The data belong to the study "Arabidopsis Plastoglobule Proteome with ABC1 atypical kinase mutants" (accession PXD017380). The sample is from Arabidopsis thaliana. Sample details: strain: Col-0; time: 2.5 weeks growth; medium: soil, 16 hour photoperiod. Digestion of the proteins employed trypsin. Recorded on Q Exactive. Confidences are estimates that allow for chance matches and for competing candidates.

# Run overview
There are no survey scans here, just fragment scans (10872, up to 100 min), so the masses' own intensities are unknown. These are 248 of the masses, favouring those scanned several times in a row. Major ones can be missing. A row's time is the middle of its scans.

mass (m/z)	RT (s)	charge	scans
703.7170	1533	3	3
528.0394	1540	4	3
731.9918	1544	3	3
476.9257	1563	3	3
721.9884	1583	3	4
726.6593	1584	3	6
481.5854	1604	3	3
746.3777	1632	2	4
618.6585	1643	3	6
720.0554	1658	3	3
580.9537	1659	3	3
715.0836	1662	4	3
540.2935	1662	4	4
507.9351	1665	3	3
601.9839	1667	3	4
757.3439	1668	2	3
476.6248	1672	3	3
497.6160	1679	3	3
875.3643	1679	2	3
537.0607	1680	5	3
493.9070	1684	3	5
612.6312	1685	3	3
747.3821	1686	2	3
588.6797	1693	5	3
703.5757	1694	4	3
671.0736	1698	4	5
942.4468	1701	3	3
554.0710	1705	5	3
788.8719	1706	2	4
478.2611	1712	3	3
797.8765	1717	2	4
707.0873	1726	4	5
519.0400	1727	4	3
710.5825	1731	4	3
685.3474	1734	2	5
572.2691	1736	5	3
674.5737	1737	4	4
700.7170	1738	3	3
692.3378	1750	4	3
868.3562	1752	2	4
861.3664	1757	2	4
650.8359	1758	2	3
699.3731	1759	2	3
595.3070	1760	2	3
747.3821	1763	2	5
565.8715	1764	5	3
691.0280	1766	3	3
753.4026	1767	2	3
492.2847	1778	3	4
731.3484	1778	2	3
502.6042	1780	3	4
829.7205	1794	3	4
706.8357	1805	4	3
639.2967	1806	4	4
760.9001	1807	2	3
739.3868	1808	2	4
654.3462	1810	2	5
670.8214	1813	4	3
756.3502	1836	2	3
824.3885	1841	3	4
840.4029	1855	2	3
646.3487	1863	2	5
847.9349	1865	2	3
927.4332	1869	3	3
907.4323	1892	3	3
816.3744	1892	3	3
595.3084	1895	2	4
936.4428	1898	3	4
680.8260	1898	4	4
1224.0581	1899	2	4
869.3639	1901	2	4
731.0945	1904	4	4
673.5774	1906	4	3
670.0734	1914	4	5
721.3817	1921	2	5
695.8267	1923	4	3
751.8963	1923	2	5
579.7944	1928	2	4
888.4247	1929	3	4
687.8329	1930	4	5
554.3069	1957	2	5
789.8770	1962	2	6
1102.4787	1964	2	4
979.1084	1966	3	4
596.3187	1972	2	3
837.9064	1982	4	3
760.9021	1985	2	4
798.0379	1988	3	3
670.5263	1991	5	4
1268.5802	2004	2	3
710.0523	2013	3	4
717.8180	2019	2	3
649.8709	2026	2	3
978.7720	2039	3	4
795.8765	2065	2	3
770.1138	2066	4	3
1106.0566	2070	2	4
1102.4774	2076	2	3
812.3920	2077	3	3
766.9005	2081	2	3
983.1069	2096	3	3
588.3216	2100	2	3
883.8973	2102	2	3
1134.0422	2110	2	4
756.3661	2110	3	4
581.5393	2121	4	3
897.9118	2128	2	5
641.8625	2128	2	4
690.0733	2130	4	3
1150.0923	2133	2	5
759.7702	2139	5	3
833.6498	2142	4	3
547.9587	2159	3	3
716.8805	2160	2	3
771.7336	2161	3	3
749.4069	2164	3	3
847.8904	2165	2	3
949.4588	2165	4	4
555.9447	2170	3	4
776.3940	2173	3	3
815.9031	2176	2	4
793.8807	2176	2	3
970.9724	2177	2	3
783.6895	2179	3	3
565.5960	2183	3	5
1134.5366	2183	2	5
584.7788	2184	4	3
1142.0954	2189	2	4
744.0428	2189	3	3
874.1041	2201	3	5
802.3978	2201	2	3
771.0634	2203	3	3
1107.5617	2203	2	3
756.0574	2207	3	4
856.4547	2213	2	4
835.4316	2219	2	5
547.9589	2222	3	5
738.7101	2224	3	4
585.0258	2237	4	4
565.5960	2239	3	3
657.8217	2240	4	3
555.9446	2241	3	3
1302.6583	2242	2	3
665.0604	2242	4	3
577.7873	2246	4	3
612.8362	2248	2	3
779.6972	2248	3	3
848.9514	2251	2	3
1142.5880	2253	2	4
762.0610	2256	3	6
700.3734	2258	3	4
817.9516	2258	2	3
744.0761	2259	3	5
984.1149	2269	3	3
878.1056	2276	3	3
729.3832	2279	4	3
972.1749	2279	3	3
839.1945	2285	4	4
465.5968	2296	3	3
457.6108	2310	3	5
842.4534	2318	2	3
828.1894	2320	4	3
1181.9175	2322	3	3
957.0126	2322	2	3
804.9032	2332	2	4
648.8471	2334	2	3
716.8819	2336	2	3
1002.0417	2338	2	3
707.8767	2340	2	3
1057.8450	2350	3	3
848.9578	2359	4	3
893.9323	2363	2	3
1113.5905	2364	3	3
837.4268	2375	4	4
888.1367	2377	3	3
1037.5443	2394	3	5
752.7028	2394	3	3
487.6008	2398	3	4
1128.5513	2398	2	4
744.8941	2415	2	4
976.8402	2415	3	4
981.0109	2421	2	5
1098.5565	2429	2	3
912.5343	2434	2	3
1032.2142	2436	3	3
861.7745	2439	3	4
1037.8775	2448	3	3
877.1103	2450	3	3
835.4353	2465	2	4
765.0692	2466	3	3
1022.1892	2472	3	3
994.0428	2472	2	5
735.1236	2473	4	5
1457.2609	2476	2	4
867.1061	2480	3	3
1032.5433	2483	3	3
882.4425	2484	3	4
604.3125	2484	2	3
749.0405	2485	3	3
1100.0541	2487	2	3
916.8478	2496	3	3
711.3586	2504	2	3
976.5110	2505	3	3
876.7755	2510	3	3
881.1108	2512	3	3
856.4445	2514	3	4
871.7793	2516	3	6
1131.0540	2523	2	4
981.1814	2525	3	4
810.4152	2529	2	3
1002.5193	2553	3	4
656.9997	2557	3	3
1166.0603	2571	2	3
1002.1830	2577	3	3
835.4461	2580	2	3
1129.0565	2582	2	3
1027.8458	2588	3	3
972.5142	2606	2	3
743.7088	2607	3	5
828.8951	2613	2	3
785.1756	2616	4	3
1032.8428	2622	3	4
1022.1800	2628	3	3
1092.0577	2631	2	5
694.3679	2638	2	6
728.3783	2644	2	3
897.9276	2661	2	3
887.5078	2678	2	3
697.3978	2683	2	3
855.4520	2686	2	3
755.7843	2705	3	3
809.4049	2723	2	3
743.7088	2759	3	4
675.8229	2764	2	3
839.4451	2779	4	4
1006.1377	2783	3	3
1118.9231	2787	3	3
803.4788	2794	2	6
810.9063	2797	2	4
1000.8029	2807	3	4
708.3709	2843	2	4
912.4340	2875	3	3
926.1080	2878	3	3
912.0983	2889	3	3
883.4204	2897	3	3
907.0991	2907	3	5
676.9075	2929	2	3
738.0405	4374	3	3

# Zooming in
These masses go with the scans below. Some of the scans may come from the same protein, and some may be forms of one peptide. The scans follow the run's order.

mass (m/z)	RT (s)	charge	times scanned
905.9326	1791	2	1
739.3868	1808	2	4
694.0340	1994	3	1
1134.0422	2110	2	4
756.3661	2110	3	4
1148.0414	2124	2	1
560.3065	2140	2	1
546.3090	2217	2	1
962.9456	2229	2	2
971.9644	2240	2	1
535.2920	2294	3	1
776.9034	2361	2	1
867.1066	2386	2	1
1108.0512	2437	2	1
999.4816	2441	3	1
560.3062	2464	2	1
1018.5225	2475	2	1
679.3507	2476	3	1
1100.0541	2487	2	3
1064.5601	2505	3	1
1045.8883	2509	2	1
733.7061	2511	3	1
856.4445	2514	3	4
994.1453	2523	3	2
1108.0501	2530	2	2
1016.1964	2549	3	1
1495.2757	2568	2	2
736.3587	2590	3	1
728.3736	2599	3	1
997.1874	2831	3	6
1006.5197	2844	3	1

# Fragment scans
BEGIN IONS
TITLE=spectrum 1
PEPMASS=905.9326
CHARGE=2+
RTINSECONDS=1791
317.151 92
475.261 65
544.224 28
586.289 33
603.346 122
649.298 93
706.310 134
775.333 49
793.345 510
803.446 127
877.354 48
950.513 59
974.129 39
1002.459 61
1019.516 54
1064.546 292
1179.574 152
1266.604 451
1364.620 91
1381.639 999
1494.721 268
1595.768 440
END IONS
Identified fragments: y4 at 475.261, y7 +TVQ at 803.446, y8 +F at 950.513, y9 +N at 1064.546, y10 +D at 1179.574, y11 +S at 1266.604, y12 +D at 1381.639, y13 +I at 1494.721, y14 +T at 1595.768, b3 +SQT at 317.151, y5-NH3 at 586.289, y12-NH3 at 1364.620
Rank 1: SQTIDSDNFTVQNSVR - 0.99
Protein: Probable plastid-lipid-associated protein 2, chloroplastic (PAP2, O49629)

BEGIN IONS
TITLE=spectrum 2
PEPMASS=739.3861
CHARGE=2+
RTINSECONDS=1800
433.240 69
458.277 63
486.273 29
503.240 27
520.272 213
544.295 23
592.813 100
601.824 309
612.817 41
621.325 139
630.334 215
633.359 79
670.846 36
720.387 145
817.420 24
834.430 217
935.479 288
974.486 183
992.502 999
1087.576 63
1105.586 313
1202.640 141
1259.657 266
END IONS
Identified fragments: y4 at 433.240, y5 +S at 520.272, y6 +I at 633.359, y7 +S at 720.387, y8 +N at 834.430, y9 +T at 935.479, y10 +G at 992.502, y11 +L at 1105.586, y12 +P at 1202.640, y12^2+ at 601.824, y13 +G at 1259.657, y13^2+ at 630.334, b5 at 486.273, y5-NH3 at 503.240, y10-H2O at 974.486, y11-H2O at 1087.576, y11-H2O^2+ at 544.295, y12-H2O^2+ at 592.813, y13-H2O^2+ at 621.325, a5 at 458.277
Rank 1: FAGPLGTNSISTNAK - 0.99
Protein: Probable plastid-lipid-associated protein 2, chloroplastic (PAP2, O49629)

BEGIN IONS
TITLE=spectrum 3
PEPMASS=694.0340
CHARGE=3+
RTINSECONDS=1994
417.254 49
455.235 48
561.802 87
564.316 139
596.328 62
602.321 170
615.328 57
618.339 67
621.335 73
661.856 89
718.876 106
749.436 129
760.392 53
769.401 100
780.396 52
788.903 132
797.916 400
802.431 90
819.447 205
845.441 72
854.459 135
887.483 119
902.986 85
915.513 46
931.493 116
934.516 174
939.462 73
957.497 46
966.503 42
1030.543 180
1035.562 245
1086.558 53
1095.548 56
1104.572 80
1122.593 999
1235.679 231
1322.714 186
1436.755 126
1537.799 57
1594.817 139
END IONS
Against scan 2, this peptide measures about 602.32 Da heavier. Moved by the same mass: that scan's y4 to 1035.562 (y8 here), y5 to 1122.593 (y9 here), y6 to 1235.679 (y10 here), y7 to 1322.714 (y11 here), y8 to 1436.755 (y12 here).
Identified fragments: y3 +EIR at 417.254, y4 +F at 564.316, y5 +K(+57.02) at 749.436, y7 +NA at 934.516, y8 +T at 1035.562, y9 +S at 1122.593, y9^2+ at 561.802, y10 +I at 1235.679, y10^2+ at 618.339, y11 +S at 1322.714, y11^2+ at 661.856, y12 +N at 1436.755, y12^2+ at 718.876, y13 +T at 1537.799, y13^2+ at 769.401, y14 +G at 1594.817, y14^2+ at 797.916, y15^2+ +L at 854.459, y16^2+ +P at 902.986, y17^2+ +G at 931.493, y17^3+ at 621.335, y9-H2O at 1104.572, y13-H2O^2+ at 760.392, y14-H2O^2+ at 788.903, y15-H2O^2+ at 845.441
Rank 1: FAGPLGTNSISTNAK(+57.02)FEIR - 0.70 or something unlisted - 0.30
Protein: Probable plastid-lipid-associated protein 2, chloroplastic (PAP2, O49629), if the peptide is right

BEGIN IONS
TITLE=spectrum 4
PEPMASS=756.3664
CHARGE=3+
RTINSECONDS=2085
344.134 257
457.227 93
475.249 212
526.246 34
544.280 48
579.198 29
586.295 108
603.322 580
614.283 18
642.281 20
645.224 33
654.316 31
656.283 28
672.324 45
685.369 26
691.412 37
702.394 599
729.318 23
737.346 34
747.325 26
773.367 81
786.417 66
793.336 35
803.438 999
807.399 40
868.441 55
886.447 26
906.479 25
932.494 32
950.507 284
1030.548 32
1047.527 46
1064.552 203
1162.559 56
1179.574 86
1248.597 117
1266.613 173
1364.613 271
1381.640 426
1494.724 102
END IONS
Relative to scan 1, this peptide measures about 456.23 Da heavier. The peaks in common include scan 1's y7, y8, y9, y10, y11, y12 and y13. Shifted by that mass: scan 1's b3 to 773.367 (b7 here).
Identified fragments: y5 at 603.322, y6 +V at 702.394, y7 +T at 803.438, y8 +F at 950.507, y9 +N at 1064.552, y10 +D at 1179.574, y11 +S at 1266.613, y12 +D at 1381.640, y13 +I at 1494.724, b4 at 457.227, b6 +SQ at 672.324, b7 +T at 773.367, b8 +I at 886.447, y5-NH3 at 586.295, y6-NH3 at 685.369, y7-NH3 at 786.417, y8-H2O at 932.494, y9-NH3 at 1047.527, y10-NH3 at 1162.559, y11-H2O at 1248.597, y12-NH3 at 1364.613, b5-H2O at 526.246, b6-H2O at 654.316, b8-H2O at 868.441
Rank 1: VDEISQTIDSDNFTVQNSVR - 0.99
Protein: Probable plastid-lipid-associated protein 2, chloroplastic (PAP2, O49629)

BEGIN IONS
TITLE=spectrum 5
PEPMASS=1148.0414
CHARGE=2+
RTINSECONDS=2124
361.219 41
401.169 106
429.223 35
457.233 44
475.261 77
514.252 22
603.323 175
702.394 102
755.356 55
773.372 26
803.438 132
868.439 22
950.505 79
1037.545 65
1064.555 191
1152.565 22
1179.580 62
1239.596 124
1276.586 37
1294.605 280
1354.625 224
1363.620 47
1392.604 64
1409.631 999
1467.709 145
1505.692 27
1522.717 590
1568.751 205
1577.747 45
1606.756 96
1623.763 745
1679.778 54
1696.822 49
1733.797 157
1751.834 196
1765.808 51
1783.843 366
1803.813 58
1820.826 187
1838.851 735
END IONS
Compared with scan 4, the neutral mass is about 27.99 Da heavier. Shared peaks include that scan's b4, b7, y5, y6, y7, y8, y9 and y10. Moved by the same mass: scan 4's y11 to 1294.605, y12 to 1409.631, y13 to 1522.717.
Identified fragments: y3 +SVR at 361.219, y4 +N at 475.261, y5 +Q at 603.323, y6 +V at 702.394, y7 +T at 803.438, y8 +F at 950.505, y9 +N at 1064.555, y10 +D at 1179.580, y11 +S(+27.99) at 1294.605, y12 +D at 1409.631, y13 +I at 1522.717, y14 +T at 1623.763, y15 +Q at 1751.834, y16 +S at 1838.851, b4 at 457.233, b7 +SQT at 773.372, b16 at 1820.826, y11-H2O at 1276.586, y12-NH3 at 1392.604, y13-NH3 at 1505.692, y14-NH3 at 1606.756, y15-H2O at 1733.797, b7-H2O at 755.356, b8-H2O at 868.439, b16-NH3 at 1803.813
Rank 1: VDEISQTIDS(+27.99)DNFTVQNSVR - 0.90
Protein: Probable plastid-lipid-associated protein 2, chloroplastic (PAP2, O49629)

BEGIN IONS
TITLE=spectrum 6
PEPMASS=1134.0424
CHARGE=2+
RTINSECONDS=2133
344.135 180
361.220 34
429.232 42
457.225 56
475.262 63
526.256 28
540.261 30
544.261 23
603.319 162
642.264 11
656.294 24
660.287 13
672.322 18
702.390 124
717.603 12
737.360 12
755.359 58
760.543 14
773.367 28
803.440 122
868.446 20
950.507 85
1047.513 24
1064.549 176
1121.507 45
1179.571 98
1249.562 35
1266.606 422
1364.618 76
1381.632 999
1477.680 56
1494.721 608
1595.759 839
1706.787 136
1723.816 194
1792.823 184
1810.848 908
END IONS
The same neutral mass as scan 4, in a different charge state. The peaks in common include that scan's y6, y7, y8, y9, y10, y11, y12 and y13.
Identified fragments: y3 +SVR at 361.220, y4 +N at 475.262, y5 +Q at 603.319, y6 +V at 702.390, y7 +T at 803.440, y8 +F at 950.507, y9 +N at 1064.549, y10 +D at 1179.571, y11 +S at 1266.606, y12 +D at 1381.632, y13 +I at 1494.721, y14 +T at 1595.759, y15 +Q at 1723.816, y16 +S at 1810.848, b4 at 457.225, b5 +S at 544.261, b6 +Q at 672.322, b7 +T at 773.367, b16 at 1792.823, y9-NH3 at 1047.513, y11-NH3 at 1249.562, y12-NH3 at 1364.618, y13-NH3 at 1477.680, y15-NH3 at 1706.787, b5-H2O at 526.256, b7-H2O at 755.359, b8-H2O at 868.446, a4 at 429.232
Rank 1: VDEISQTIDSDNFTVQNSVR - 0.99
Protein: Probable plastid-lipid-associated protein 2, chloroplastic (PAP2, O49629)

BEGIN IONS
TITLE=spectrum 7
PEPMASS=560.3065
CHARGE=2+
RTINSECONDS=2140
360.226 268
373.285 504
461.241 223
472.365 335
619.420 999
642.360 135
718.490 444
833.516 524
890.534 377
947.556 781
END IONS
Identified fragments: y3 +LIK at 373.285, y5 +FV at 619.420, y6 +V at 718.490, y7 +S(+27.99) at 833.516, y8 +G at 890.534, y9 +G at 947.556, int(S(+27.99)VFV) at 461.241
Rank 1: GDGGS(+27.99)VFVLIK - 0.90
Protein: Probable plastid-lipid-associated protein 2, chloroplastic (PAP2, O49629)

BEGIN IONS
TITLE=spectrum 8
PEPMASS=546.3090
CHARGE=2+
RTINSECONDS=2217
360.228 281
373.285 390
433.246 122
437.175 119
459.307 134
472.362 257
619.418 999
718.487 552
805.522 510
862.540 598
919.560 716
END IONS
Against scan 7, this peptide measures about 28.00 Da lighter. The peaks in common include scan 7's y3, y5 and y6. Shifted by that mass: that scan's y7 to 805.522, y8 to 862.540, y9 to 919.560.
Identified fragments: y3 +LIK at 373.285, y5 +FV at 619.418, y6 +V at 718.487, y7 +S at 805.522, y8 +G at 862.540, y9 +G at 919.560, int(FVL) at 360.228, int(SVFV) at 433.246
Rank 1: GDGGSVFVLIK - 0.99
Protein: Probable plastid-lipid-associated protein 2, chloroplastic (PAP2, O49629)

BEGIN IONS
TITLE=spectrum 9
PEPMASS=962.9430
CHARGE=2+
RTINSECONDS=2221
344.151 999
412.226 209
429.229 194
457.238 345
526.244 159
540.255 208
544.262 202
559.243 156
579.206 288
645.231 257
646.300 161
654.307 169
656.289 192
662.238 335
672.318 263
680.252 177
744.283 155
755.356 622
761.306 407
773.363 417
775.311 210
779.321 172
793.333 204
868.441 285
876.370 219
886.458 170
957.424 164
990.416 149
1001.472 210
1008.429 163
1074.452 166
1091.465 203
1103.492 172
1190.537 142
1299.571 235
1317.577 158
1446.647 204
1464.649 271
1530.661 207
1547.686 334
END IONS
Relative to scan 6, this peptide measures about 342.20 Da lighter. Shared peaks include that scan's b5, b6 and b7.
Identified fragments: b3 +VDE at 344.151, b4 +I at 457.238, b5 +S at 544.262, b6 +Q at 672.318, b7 +T at 773.363, b8 +I at 886.458, b9 +D at 1001.472, b12 +SDN at 1317.577, b13 +F at 1464.649, b5-H2O at 526.244, b6-H2O at 654.307, b7-H2O at 755.356, b8-H2O at 868.441, b12-H2O at 1299.571, b13-H2O at 1446.647, b14-H2O at 1547.686
Rank 1: VDEISQTIDSDNFTVQN - 0.99
Protein: Probable plastid-lipid-associated protein 2, chloroplastic (PAP2, O49629)

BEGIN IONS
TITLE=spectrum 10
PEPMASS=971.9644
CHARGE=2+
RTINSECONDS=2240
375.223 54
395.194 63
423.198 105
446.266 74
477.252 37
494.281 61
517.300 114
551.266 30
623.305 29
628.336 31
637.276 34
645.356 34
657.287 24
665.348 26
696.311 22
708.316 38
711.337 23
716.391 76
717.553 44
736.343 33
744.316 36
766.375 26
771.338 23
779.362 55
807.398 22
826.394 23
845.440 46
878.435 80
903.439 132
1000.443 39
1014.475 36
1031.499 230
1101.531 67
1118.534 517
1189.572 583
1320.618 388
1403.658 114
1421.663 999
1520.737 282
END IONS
Identified fragments: y3 +IDK at 375.223, y4 +A at 446.266, y5 +A at 517.300, y6 +Q at 645.356, y7 +A at 716.391, y8 +E at 845.440, y10 +GE at 1031.499, y11 +S at 1118.534, y12 +A at 1189.572, y13 +M at 1320.618, y14 +T at 1421.663, y14^2+ at 711.337, y15 +V at 1520.737, b4 at 423.198, y6-NH3 at 628.336, y10-NH3 at 1014.475, y11-NH3^2+ at 551.266, y14-H2O at 1403.658, b7-H2O at 736.343, b8-H2O at 807.398
Rank 1: GFAFVTMASGEEAQAAIDK - 0.99
Protein: RRM domain-containing protein (AXX17_At2g31980, A0A178W0G5)

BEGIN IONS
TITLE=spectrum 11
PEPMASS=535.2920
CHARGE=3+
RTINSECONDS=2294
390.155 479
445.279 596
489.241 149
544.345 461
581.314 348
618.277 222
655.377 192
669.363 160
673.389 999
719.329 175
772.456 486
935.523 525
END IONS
Identified fragments: y4 at 445.279, y5 +V at 544.345, y6 +E at 673.389, y7 +V at 772.456, y8 +Y at 935.523, y10^2+ +PE at 581.314, y6-H2O at 655.377, int(PEYVE) at 618.277
Rank 1: SIEIPEYVEVLGQK - 0.90
Protein: Probable plastid-lipid-associated protein 2, chloroplastic (PAP2, O49629)

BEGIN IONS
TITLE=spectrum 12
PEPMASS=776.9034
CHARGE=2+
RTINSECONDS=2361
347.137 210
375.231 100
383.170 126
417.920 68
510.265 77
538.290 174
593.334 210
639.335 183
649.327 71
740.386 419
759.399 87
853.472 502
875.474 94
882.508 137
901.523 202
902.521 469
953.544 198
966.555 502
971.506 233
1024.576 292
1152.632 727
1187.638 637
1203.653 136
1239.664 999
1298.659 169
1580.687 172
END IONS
Identified fragments: y3 +LDK at 375.231, y4 +Y at 538.290, y5 +T at 639.335, y6 +T at 740.386, y7 +L at 853.472, y8 +L at 966.555, y9 +W at 1152.632, y10 +S at 1239.664, b4-H2O at 383.170
Rank 1: NAQSWLLTTYLDK - 0.99
Protein: Probable plastid-lipid-associated protein 2, chloroplastic (PAP2, O49629)

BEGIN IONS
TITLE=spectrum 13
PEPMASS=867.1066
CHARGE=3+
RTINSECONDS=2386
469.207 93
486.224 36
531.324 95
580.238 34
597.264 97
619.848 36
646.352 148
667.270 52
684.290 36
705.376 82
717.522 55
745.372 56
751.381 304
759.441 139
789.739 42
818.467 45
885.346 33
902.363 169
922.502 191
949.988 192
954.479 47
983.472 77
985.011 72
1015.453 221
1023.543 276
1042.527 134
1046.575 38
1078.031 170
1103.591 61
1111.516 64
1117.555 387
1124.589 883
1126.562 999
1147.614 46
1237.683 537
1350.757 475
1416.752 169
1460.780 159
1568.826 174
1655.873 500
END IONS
Identified fragments: y4 at 531.324, y5 +D at 646.352, y6 +L at 759.441, y7 +Y at 922.502, y8 +T at 1023.543, y9 +T at 1124.589, y10 +L at 1237.683, y11 +L at 1350.757, y12 +W(+31.99) at 1568.826, y13 +S at 1655.873, y16^2+ +NAQ at 985.011, y17^2+ +D at 1042.527, y18^2+ +A at 1078.031, y19^2+ +P at 1126.562, y19^3+ at 751.381, y19-H2O^2+ at 1117.555, int(PADNA) at 469.207, int(PADNAQ) at 597.264
Rank 1: FSLPADNAQSW(+31.99)LLTTYLDKDIR - 0.90
Protein: Probable plastid-lipid-associated protein 2, chloroplastic (PAP2, O49629)

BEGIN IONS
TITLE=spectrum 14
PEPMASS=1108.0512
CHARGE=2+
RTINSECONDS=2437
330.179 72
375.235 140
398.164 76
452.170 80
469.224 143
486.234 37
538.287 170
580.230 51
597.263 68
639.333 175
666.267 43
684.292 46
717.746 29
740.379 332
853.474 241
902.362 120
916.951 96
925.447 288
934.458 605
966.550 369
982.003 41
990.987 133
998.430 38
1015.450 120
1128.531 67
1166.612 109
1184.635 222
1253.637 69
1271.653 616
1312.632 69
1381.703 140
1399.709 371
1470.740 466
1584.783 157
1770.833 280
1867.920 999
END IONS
Against scan 13, the neutral mass is about 384.21 Da lighter. Moved by the same mass: that scan's y7 to 538.287 (y4 here), y8 to 639.333 (y5 here), y9 to 740.379 (y6 here), y10 to 853.474 (y7 here), y11 to 966.550 (y8 here).
Identified fragments: y4 at 538.287, y5 +T at 639.333, y6 +T at 740.379, y7 +L at 853.474, y8 +L at 966.550, y9 +W(+31.99) at 1184.635, y10 +S at 1271.653, y11 +Q at 1399.709, y12 +A at 1470.740, y13 +N at 1584.783, y15 +AD at 1770.833, y16 +P at 1867.920, y16^2+ at 934.458, y17^2+ +L at 990.987, y9-H2O at 1166.612, y10-H2O at 1253.637, y11-H2O at 1381.703, y16-H2O^2+ at 925.447, y17-H2O^2+ at 982.003, b3-H2O at 330.179, int(PADN) at 398.164, int(PADNAQ) at 597.263
Rank 1: FSLPADNAQSW(+31.99)LLTTYLDK - 0.90
Protein: Probable plastid-lipid-associated protein 2, chloroplastic (PAP2, O49629)

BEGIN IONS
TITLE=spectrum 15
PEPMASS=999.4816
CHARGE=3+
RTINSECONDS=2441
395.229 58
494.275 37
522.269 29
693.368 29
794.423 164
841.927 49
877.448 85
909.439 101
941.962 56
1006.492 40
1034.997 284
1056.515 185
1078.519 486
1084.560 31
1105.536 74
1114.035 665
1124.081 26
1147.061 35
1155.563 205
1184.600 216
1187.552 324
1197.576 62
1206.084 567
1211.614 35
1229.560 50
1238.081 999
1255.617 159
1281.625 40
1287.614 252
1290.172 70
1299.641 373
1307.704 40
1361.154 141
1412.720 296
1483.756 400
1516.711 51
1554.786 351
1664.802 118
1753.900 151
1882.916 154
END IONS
Identified fragments: y6 at 693.368, y7 +T at 794.423, y8 +D at 909.439, y9 +F at 1056.515, y10 +K at 1184.600, y11 +D at 1299.641, y12 +I at 1412.720, y13 +A at 1483.756, y14 +A at 1554.786, y15^2+ +Q at 841.927, y16 +A at 1753.900, y16^2+ at 877.448, y17 +E at 1882.916, y17^2+ at 941.962, y18^2+ +E at 1006.492, y19^2+ +G at 1034.997, y20^2+ +S at 1078.519, y21^2+ +A at 1114.035, y22^2+ +M(+15.99) at 1187.552, y23^2+ +T at 1238.081, y24^2+ +V at 1287.614, y25^2+ +F at 1361.154, b5 at 522.269, y11-H2O at 1281.625, y21-NH3^2+ at 1105.536, y23-CH4SO^2+ at 1206.084, y23-NH3^2+ at 1229.560, y24-CH4SO^2+ at 1255.617, a5 at 494.275
Rank 1: GFAFVTM(+15.99)ASGEEAQAAIDKFDTFQVSGR - 0.90
Protein: RRM domain-containing protein (AXX17_At2g31980, A0A178W0G5)

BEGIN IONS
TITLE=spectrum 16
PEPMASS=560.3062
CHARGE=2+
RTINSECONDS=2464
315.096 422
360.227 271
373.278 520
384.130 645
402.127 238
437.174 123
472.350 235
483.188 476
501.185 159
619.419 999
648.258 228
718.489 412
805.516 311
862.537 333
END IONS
The same precursor as scan 7, but 5 min later. A modification may sit on another residue here, which would move the fragments between the two sites. The peaks in common include that scan's y3, y5 and y6.
Identified fragments: y3 +LIK at 373.278, y4 +V at 472.350, y5 +F at 619.419, y6 +V at 718.489, y7 +S at 805.516, y8 +G at 862.537, b4 at 315.096, b5 +S at 402.127, b6 +V at 501.185, b7 +F at 648.258, b6-H2O at 483.188, int(FVL) at 360.227
Rank 1: (+27.99)-GDGGSVFVLIK - 0.90
Protein: Probable plastid-lipid-associated protein 2, chloroplastic (PAP2, O49629)

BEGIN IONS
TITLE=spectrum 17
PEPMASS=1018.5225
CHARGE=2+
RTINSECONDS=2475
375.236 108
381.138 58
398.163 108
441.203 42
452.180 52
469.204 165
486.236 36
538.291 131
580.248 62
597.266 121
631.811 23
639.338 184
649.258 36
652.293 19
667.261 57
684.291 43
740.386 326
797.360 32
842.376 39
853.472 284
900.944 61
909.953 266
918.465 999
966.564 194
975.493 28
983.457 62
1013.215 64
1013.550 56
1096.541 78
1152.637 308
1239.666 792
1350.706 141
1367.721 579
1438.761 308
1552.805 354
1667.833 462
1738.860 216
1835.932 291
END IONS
Against scan 12, this peptide measures about 483.24 Da heavier. Shared peaks include that scan's y4, y5, y6, y7, y8, y9 and y10.
Identified fragments: y4 at 538.291, y5 +T at 639.338, y6 +T at 740.386, y7 +L at 853.472, y8 +L at 966.564, y9 +W at 1152.637, y10 +S at 1239.666, y11 +Q at 1367.721, y12 +A at 1438.761, y13 +N at 1552.805, y14 +D at 1667.833, y15 +A at 1738.860, y16 +P at 1835.932, y16^2+ at 918.465, y11-NH3 at 1350.706, y16-NH3^2+ at 909.953, b7-NH3 at 652.293, int(PADNA) at 469.204, int(PADNAQ) at 597.266
Rank 1: SLPADNAQSWLLTTYLDK - 0.99
Protein: Probable plastid-lipid-associated protein 2, chloroplastic (PAP2, O49629)

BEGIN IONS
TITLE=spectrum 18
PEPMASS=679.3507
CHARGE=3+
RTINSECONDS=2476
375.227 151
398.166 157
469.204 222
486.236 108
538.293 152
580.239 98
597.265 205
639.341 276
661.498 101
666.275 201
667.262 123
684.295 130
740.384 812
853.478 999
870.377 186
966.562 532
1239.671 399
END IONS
The same neutral mass as scan 17, in a different charge state and at about the same time. Recurring here: scan 17's y4, y5, y6, y7, y8 and y10.
Identified fragments: y3 +LDK at 375.227, y4 +Y at 538.293, y5 +T at 639.341, y6 +T at 740.384, y7 +L at 853.478, y8 +L at 966.562, y10 +SW at 1239.671, int(PADNAQ) at 597.265
Rank 1: SLPADNAQSWLLTTYLDK - 0.90
Protein: Probable plastid-lipid-associated protein 2, chloroplastic (PAP2, O49629)

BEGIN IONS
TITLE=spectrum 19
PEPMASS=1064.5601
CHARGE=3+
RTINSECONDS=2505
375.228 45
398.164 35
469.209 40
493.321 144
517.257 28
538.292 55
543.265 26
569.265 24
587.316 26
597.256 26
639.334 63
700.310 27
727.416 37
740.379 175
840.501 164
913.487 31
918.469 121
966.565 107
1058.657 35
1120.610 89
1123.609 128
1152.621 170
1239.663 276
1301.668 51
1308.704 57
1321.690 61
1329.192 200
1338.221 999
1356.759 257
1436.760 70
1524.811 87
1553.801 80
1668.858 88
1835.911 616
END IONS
Identified fragments: y3 +LDK at 375.228, y4 +Y at 538.292, y5 +T at 639.334, y6 +T at 740.379, y8 +LL at 966.565, y9 +W at 1152.621, y10 +S at 1239.663, y16 at 1835.911, y16^2+ at 918.469, y23^2+ at 1338.221, b5 at 517.257, b12 at 1356.759, b13^2+ +P at 727.416, y23-H2O^2+ at 1329.192, b13-NH3 at 1436.760, int(PADNA) at 469.209
Rank 1: TISSQPPLK(+57.02)FSLPADNAQSWLLTTYLDK - 0.35 or something unlisted - 0.65
Protein: Probable plastid-lipid-associated protein 2, chloroplastic (PAP2, O49629), if the peptide is right

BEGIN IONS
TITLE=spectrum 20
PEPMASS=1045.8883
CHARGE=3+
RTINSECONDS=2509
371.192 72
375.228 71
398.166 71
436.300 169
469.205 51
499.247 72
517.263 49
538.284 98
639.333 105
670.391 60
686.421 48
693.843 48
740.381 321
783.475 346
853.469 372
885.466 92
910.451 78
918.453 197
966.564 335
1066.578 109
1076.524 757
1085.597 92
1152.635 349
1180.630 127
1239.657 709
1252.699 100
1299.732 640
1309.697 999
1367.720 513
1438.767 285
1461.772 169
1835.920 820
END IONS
Identified fragments: y3 +LDK at 375.228, y4 +Y at 538.284, y5 +T at 639.333, y6 +T at 740.381, y7 +L at 853.469, y8 +L at 966.564, y9 +W at 1152.635, y10 +S at 1239.657, y11 +Q at 1367.720, y12 +A at 1438.767, y16 at 1835.920, y16^2+ at 918.453, y23^2+ at 1309.697, b5 at 517.263, b12 at 1299.732, b4-H2O at 371.192, b5-H2O at 499.247, b20-NH3^2+ at 1076.524, int(PADN) at 398.166, int(PADNA) at 469.205, int(PPLKFS) at 670.391, int(PLKFSL) at 686.421
Rank 1: TISSQPPLKFSLPADNAQSWLLTTYLDK as its M+1 isotope - 0.90
Protein: Probable plastid-lipid-associated protein 2, chloroplastic (PAP2, O49629)

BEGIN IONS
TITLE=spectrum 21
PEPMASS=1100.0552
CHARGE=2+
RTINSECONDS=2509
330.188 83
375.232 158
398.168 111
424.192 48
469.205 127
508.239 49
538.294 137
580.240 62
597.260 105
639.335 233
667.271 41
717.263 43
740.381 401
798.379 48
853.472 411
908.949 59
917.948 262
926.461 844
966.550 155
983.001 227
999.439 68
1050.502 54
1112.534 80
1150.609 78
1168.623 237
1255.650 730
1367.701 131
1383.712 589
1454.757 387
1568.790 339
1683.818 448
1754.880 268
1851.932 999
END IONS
Against scan 14, the neutral mass is about 15.99 Da lighter. Shared peaks include scan 14's y4, y5, y6, y7 and y8. Shifted by that mass: scan 14's y9 to 1168.623, y10 to 1255.650, y11 to 1383.712, y12 to 1454.757, y13 to 1568.790.
Identified fragments: y4 at 538.294, y5 +T at 639.335, y6 +T at 740.381, y7 +L at 853.472, y8 +L at 966.550, y9 +W(+15.99) at 1168.623, y10 +S at 1255.650, y11 +Q at 1383.712, y12 +A at 1454.757, y13 +N at 1568.790, y14 +D at 1683.818, y15 +A at 1754.880, y16 +P at 1851.932, y16^2+ at 926.461, y17^2+ +L at 983.001, y9-H2O at 1150.609, y16-NH3^2+ at 917.948, b8-H2O at 798.379, int(PADN) at 398.168, int(PADNA) at 469.205, int(PADNAQ) at 597.260
Rank 1: FSLPADNAQSW(+15.99)LLTTYLDK - 0.90
Protein: Probable plastid-lipid-associated protein 2, chloroplastic (PAP2, O49629)

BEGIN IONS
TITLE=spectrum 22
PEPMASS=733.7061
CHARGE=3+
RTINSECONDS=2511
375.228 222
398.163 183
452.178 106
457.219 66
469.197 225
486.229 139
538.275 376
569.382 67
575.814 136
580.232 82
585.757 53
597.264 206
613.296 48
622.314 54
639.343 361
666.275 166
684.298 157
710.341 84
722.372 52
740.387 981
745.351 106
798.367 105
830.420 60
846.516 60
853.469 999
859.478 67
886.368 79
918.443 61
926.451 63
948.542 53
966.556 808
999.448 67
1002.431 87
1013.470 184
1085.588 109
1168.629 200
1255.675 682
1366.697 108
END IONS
Same neutral mass as scan 21, at another charge and at about the same time. Recurring here: scan 21's y5, y6, y7, y8, y9, y10 and y16^2+.
Identified fragments: y3 +LDK at 375.228, y5 +TY at 639.343, y6 +T at 740.387, y7 +L at 853.469, y8 +L at 966.556, y9 +W(+15.99) at 1168.629, y10 +S at 1255.675, y16^2+ at 926.451, b7 at 745.351, y5-NH3 at 622.314, y6-H2O at 722.372, y8-H2O at 948.542, y9-H2O^2+ at 575.814, y11-NH3 at 1366.697, b6-H2O at 613.296, b8-H2O at 798.367, b10-H2O at 1013.470, int(PADNAQ) at 597.264
Rank 1: FSLPADNAQSW(+15.99)LLTTYLDK - 0.90
Protein: Probable plastid-lipid-associated protein 2, chloroplastic (PAP2, O49629)

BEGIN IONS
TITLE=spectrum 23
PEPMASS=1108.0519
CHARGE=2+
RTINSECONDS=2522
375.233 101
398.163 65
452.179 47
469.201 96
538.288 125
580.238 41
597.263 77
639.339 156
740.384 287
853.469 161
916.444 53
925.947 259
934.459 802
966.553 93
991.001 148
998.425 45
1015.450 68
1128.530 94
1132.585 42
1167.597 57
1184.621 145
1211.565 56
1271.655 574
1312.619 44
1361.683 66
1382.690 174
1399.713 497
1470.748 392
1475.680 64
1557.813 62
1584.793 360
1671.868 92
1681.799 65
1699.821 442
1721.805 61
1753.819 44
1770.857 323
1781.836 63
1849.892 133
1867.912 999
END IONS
Same precursor as scan 14. Recurring here: scan 14's y10, y11, y12, y13, y15, y16, y16^2+ and y17^2+.
Identified fragments: y4 at 538.288, y5 +T at 639.339, y6 +T at 740.384, y7 +L at 853.469, y8 +L at 966.553, y9 +W(+31.99) at 1184.621, y10 +S at 1271.655, y11 +Q at 1399.713, y12 +A at 1470.748, y13 +N at 1584.793, y14 +D at 1699.821, y15 +A at 1770.857, y16 +P at 1867.912, y16^2+ at 934.459, y17^2+ +L at 991.001, y9-NH3 at 1167.597, y11-NH3 at 1382.690, y14-H2O at 1681.799, y15-NH3 at 1753.819, y16-H2O at 1849.892, y16-NH3^2+ at 925.947, int(PADNAQ) at 597.263
Rank 1: FSLPADNAQSW(+31.99)LLTTYLDK - 0.90
Protein: Probable plastid-lipid-associated protein 2, chloroplastic (PAP2, O49629)

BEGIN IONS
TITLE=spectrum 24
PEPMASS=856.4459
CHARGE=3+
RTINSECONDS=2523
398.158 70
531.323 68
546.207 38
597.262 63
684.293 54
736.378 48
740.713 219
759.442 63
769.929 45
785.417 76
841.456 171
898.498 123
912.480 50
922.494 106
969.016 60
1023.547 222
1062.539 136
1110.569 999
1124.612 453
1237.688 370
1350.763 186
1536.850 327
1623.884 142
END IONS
Against scan 13, the neutral mass is about 31.98 Da lighter. The peaks in common include scan 13's y4, y6, y7, y8, y9, y10 and y11. Shifted by that mass, divided by the ion's charge: scan 13's y12 to 1536.850, y13 to 1623.884, y16^2+ to 969.016, y19^2+ to 1110.569, y19^3+ to 740.713.
Identified fragments: y4 at 531.323, y6 +LD at 759.442, y7 +Y at 922.494, y8 +T at 1023.547, y9 +T at 1124.612, y10 +L at 1237.688, y11 +L at 1350.763, y12 +W at 1536.850, y13 +S at 1623.884, y16^2+ +NAQ at 969.016, y19^2+ +PAD at 1110.569, y19^3+ at 740.713, int(PADNAQ) at 597.262
Rank 1: FSLPADNAQSWLLTTYLDKDIR - 0.99
Protein: Probable plastid-lipid-associated protein 2, chloroplastic (PAP2, O49629)

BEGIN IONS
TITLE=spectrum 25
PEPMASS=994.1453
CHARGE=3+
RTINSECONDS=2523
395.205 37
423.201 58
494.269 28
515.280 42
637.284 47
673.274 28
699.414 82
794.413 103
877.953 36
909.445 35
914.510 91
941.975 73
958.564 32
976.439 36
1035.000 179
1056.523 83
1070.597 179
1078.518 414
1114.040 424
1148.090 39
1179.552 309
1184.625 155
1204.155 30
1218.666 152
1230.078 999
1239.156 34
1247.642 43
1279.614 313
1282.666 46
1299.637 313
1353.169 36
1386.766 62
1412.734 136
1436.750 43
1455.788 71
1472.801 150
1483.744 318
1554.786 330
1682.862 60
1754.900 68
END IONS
Compared with scan 15, the neutral mass is about 16.01 Da lighter. The peaks in common include that scan's y11, y12, y13, y14, y17^2+, y19^2+, y20^2+ and y21^2+. Shifted by that mass, divided by the ion's charge: scan 15's y22^2+ to 1179.552, y23^2+ to 1230.078, y24^2+ to 1279.614, y25^2+ to 1353.169.
Identified fragments: y7 at 794.413, y8 +D at 909.445, y9 +F at 1056.523, y10 +K at 1184.625, y11 +D at 1299.637, y12 +I at 1412.734, y13 +A at 1483.744, y14 +A at 1554.786, y15 +Q at 1682.862, y17^2+ +EA at 941.975, y19^2+ +GE at 1035.000, y20^2+ +S at 1078.518, y21^2+ +A at 1114.040, y22^2+ +M at 1179.552, y23^2+ +T at 1230.078, y24^2+ +V at 1279.614, y25^2+ +F at 1353.169, b4 at 423.201, a4 at 395.205
Rank 1: GFAFVTMASGEEAQAAIDKFDTFQVSGR - 0.99
Protein: RRM domain-containing protein (AXX17_At2g31980, A0A178W0G5)

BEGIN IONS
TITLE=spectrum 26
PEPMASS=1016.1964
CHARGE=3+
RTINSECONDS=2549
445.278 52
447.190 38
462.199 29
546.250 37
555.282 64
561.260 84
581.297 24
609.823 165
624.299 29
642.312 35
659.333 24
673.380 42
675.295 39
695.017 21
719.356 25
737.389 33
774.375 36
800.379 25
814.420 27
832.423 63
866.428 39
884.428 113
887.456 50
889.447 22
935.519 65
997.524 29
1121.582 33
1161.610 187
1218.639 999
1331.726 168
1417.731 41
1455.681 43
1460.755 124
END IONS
Identified fragments: y4 at 445.278, y6 +EV at 673.380, y8 +YV at 935.519, y9 +E(+57.02) at 1121.582, y10 +P at 1218.639, y10^2+ at 609.823, y11 +I at 1331.726, y12 +E at 1460.755, b4 at 462.199, b5 +V at 561.260, b8 +IGT at 832.423, b8-H2O at 814.420, int(PE(+57.02)Y) at 447.190, int(PQLTD) at 555.282, int(PQLTDS) at 642.312, int(PE(+57.02)YVE) at 675.295
Rank 1: FEQGVIGTPQLTDSIEIPE(+57.02)YVEVLGQK - 0.40 or something unlisted - 0.60
Protein: Probable plastid-lipid-associated protein 2, chloroplastic (PAP2, O49629), if the peptide is right

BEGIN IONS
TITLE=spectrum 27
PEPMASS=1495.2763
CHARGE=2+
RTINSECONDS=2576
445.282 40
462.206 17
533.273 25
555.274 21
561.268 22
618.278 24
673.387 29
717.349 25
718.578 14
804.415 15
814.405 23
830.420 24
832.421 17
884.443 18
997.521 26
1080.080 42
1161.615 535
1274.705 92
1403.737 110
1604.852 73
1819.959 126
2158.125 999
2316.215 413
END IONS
Relative to scan 11, the neutral mass is about 1385.68 Da heavier. Recurring here: scan 11's y4 and y6. Moved by the same mass: scan 11's y7 to 2158.125 (y19 here).
Identified fragments: y4 at 445.282, y6 +EV at 673.387, y10 at 1161.615, y11 +I at 1274.705, y12 +E at 1403.737, y16 at 1819.959, y19 +PQL at 2158.125, y21 +GT at 2316.215, b4 at 462.206, b5 +V at 561.268, b8 +IGT at 832.421, b8-H2O at 814.405, a5 at 533.273, int(PQLTD) at 555.274, int(PEYVE) at 618.278, int(PEYVEV) at 717.349
Rank 1: FEQGVIGTPQLTDSIEIPEYVEVLGQK - 0.90
Protein: Probable plastid-lipid-associated protein 2, chloroplastic (PAP2, O49629)

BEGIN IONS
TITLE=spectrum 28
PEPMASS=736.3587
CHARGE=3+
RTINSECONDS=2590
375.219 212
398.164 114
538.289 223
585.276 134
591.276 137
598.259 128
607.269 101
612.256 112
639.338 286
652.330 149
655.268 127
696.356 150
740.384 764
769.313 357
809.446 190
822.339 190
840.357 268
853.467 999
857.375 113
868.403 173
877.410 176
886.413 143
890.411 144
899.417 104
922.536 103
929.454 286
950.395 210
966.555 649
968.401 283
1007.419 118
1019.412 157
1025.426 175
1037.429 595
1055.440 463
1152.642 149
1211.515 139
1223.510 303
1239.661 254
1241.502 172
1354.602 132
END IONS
Compared with scan 22, this peptide measures about 7.96 Da heavier. The peaks in common include scan 22's y3, y5, y6, y7 and y8.
Identified fragments: y3 +LDK at 375.219, y4 +Y at 538.289, y5 +T at 639.338, y6 +T at 740.384, y7 +L at 853.467, y8 +L at 966.555, y9 +W at 1152.642, y10 +S at 1239.661, b6 at 655.268, b7 +N at 769.313, b8 +A at 840.357, b9 +Q at 968.401, b10 +S at 1055.440, b11 +W at 1241.502, b12 +L at 1354.602, b8-H2O at 822.339, b9-H2O at 950.395, b10-H2O at 1037.429, b11-H2O at 1223.510
Rank 1: FSLPADNAQSWLLTTYLDK with an aluminium ion in place of three protons (+23.958 Da); the site is not settled - 0.90
Protein: Probable plastid-lipid-associated protein 2, chloroplastic (PAP2, O49629)

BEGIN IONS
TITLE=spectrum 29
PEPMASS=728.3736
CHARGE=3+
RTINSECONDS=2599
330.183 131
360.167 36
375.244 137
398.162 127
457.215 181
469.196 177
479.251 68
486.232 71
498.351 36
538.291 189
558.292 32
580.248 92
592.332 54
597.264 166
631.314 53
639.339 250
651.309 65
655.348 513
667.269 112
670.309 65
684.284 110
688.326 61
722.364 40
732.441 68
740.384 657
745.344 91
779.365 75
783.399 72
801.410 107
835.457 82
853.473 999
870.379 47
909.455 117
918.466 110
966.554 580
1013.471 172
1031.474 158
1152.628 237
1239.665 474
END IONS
Compared with scan 21, the neutral mass is about 16.00 Da lighter. Shared peaks include scan 21's y4, y5, y6, y7 and y8. Shifted by that mass, divided by the ion's charge: scan 21's y9 to 1152.628, y10 to 1239.665, y16^2+ to 918.466.
Identified fragments: y4 at 538.291, y5 +T at 639.339, y6 +T at 740.384, y7 +L at 853.473, y8 +L at 966.554, y9 +W at 1152.628, y10 +S at 1239.665, y16^2+ at 918.466, b6 at 631.314, b7 +N at 745.344, b10 +AQS at 1031.474, y7-H2O at 835.457, y16-H2O^2+ at 909.455, b3-H2O at 330.183, b10-H2O at 1013.471, p-H2O^3+ at 722.364, int(LTTY) at 479.251, int(PADNAQ) at 597.264
Rank 1: FSLPADNAQSWLLTTYLDK - 0.99
Protein: Probable plastid-lipid-associated protein 2, chloroplastic (PAP2, O49629)

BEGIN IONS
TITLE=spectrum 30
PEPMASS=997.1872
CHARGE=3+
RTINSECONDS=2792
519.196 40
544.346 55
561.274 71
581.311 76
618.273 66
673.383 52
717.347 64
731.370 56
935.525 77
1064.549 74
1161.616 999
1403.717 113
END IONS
Same neutral mass as scan 27, at another charge, but 4 min later. The peaks in common include that scan's b5, y6, y10 and y12.
Identified fragments: y5 at 544.346, y6 +E at 673.383, y8 +YV at 935.525, y9 +E at 1064.549, y10 +P at 1161.616, y10^2+ at 581.311, y12 +EI at 1403.717, b5 at 561.274, b7 +IG at 731.370, int(PEYVE) at 618.273, int(PEYVEV) at 717.347
Rank 1: FEQGVIGTPQLTDSIEIPEYVEVLGQK - 0.90
Protein: Probable plastid-lipid-associated protein 2, chloroplastic (PAP2, O49629)

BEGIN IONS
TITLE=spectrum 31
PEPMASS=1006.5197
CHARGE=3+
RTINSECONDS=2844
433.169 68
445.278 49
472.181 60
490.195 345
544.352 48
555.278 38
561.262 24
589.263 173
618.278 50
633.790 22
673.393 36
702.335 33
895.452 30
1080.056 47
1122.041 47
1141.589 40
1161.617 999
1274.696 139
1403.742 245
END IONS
Identified fragments: y4 at 445.278, y5 +V at 544.352, y6 +E at 673.393, y10 at 1161.617, y11 +I at 1274.696, y12 +E at 1403.742, b3 +(+27.99)-FEQ at 433.169, b4 +G at 490.195, b5 +V at 589.263, b6 +I at 702.335, b4-H2O at 472.181, int(PQLTD) at 555.278, int(PEYVE) at 618.278
Rank 1: (+27.99)-FEQGVIGTPQLTDSIEIPEYVEVLGQK - 0.40 or something unlisted - 0.60
Protein: Probable plastid-lipid-associated protein 2, chloroplastic (PAP2, O49629), if the peptide is right

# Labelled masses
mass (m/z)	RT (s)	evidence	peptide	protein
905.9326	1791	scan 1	SQTIDSDNFTVQNSVR	PAP2
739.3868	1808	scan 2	FAGPLGTNSISTNAK	PAP2
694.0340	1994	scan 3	FAGPLGTNSISTNAK(+57.02)FEIR (uncertain)	PAP2, if the peptide is right
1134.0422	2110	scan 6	VDEISQTIDSDNFTVQNSVR	PAP2
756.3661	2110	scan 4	VDEISQTIDSDNFTVQNSVR	PAP2
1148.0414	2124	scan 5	VDEISQTIDS(+27.99)DNFTVQNSVR	PAP2
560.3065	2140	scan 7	GDGGS(+27.99)VFVLIK	PAP2
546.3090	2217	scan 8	GDGGSVFVLIK	PAP2
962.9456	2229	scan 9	VDEISQTIDSDNFTVQN	PAP2
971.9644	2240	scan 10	GFAFVTMASGEEAQAAIDK	RRM domain-containing protein (A0A178W0G5)
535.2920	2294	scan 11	SIEIPEYVEVLGQK	PAP2
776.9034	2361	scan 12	NAQSWLLTTYLDK	PAP2
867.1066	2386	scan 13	FSLPADNAQSW(+31.99)LLTTYLDKDIR	PAP2
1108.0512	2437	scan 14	FSLPADNAQSW(+31.99)LLTTYLDK	PAP2
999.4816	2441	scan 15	GFAFVTM(+15.99)ASGEEAQAAIDKFDTFQVSGR	RRM domain-containing protein (A0A178W0G5)
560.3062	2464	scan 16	(+27.99)-GDGGSVFVLIK	PAP2
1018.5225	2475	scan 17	SLPADNAQSWLLTTYLDK	PAP2
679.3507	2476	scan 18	SLPADNAQSWLLTTYLDK	PAP2
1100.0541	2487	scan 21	FSLPADNAQSW(+15.99)LLTTYLDK	PAP2
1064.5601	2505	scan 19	TISSQPPLK(+57.02)FSLPADNAQSWLLTTYLDK (only a guess)	PAP2, if the peptide is right
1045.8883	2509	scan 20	TISSQPPLKFSLPADNAQSWLLTTYLDK as its M+1 isotope	PAP2
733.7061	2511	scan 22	FSLPADNAQSW(+15.99)LLTTYLDK	PAP2
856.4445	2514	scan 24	FSLPADNAQSWLLTTYLDKDIR	PAP2
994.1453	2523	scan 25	GFAFVTMASGEEAQAAIDKFDTFQVSGR	RRM domain-containing protein (A0A178W0G5)
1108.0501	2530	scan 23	FSLPADNAQSW(+31.99)LLTTYLDK	PAP2
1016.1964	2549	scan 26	FEQGVIGTPQLTDSIEIPE(+57.02)YVEVLGQK (only a guess)	PAP2, if the peptide is right
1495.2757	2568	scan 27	FEQGVIGTPQLTDSIEIPEYVEVLGQK	PAP2
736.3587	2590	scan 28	FSLPADNAQSWLLTTYLDK plus an aluminium ion in place of three protons (+23.958 Da), site not determined	PAP2
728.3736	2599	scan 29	FSLPADNAQSWLLTTYLDK	PAP2
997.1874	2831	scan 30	FEQGVIGTPQLTDSIEIPEYVEVLGQK	PAP2
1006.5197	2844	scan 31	(+27.99)-FEQGVIGTPQLTDSIEIPEYVEVLGQK (only a guess)	PAP2, if the peptide is right

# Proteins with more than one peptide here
- Scans 1, 2, 4, 5, 6, 7, 8, 9, 11, 12, 13, 14, 16, 17, 18, 20, 21, 22, 23, 24, 27, 28, 29 and 30: 12 peptides of Probable plastid-lipid-associated protein 2, chloroplastic (PAP2, O49629). These scans cover residues 162-196, 209-235, 258-288 and 292-302 of its 310 residues. Scans 3, 19, 26 and 31 may belong here too.
- Scans 10, 15 and 25: 2 peptides of RRM domain-containing protein (AXX17_At2g31980, A0A178W0G5). These scans cover residues 136-163 of its 308 residues.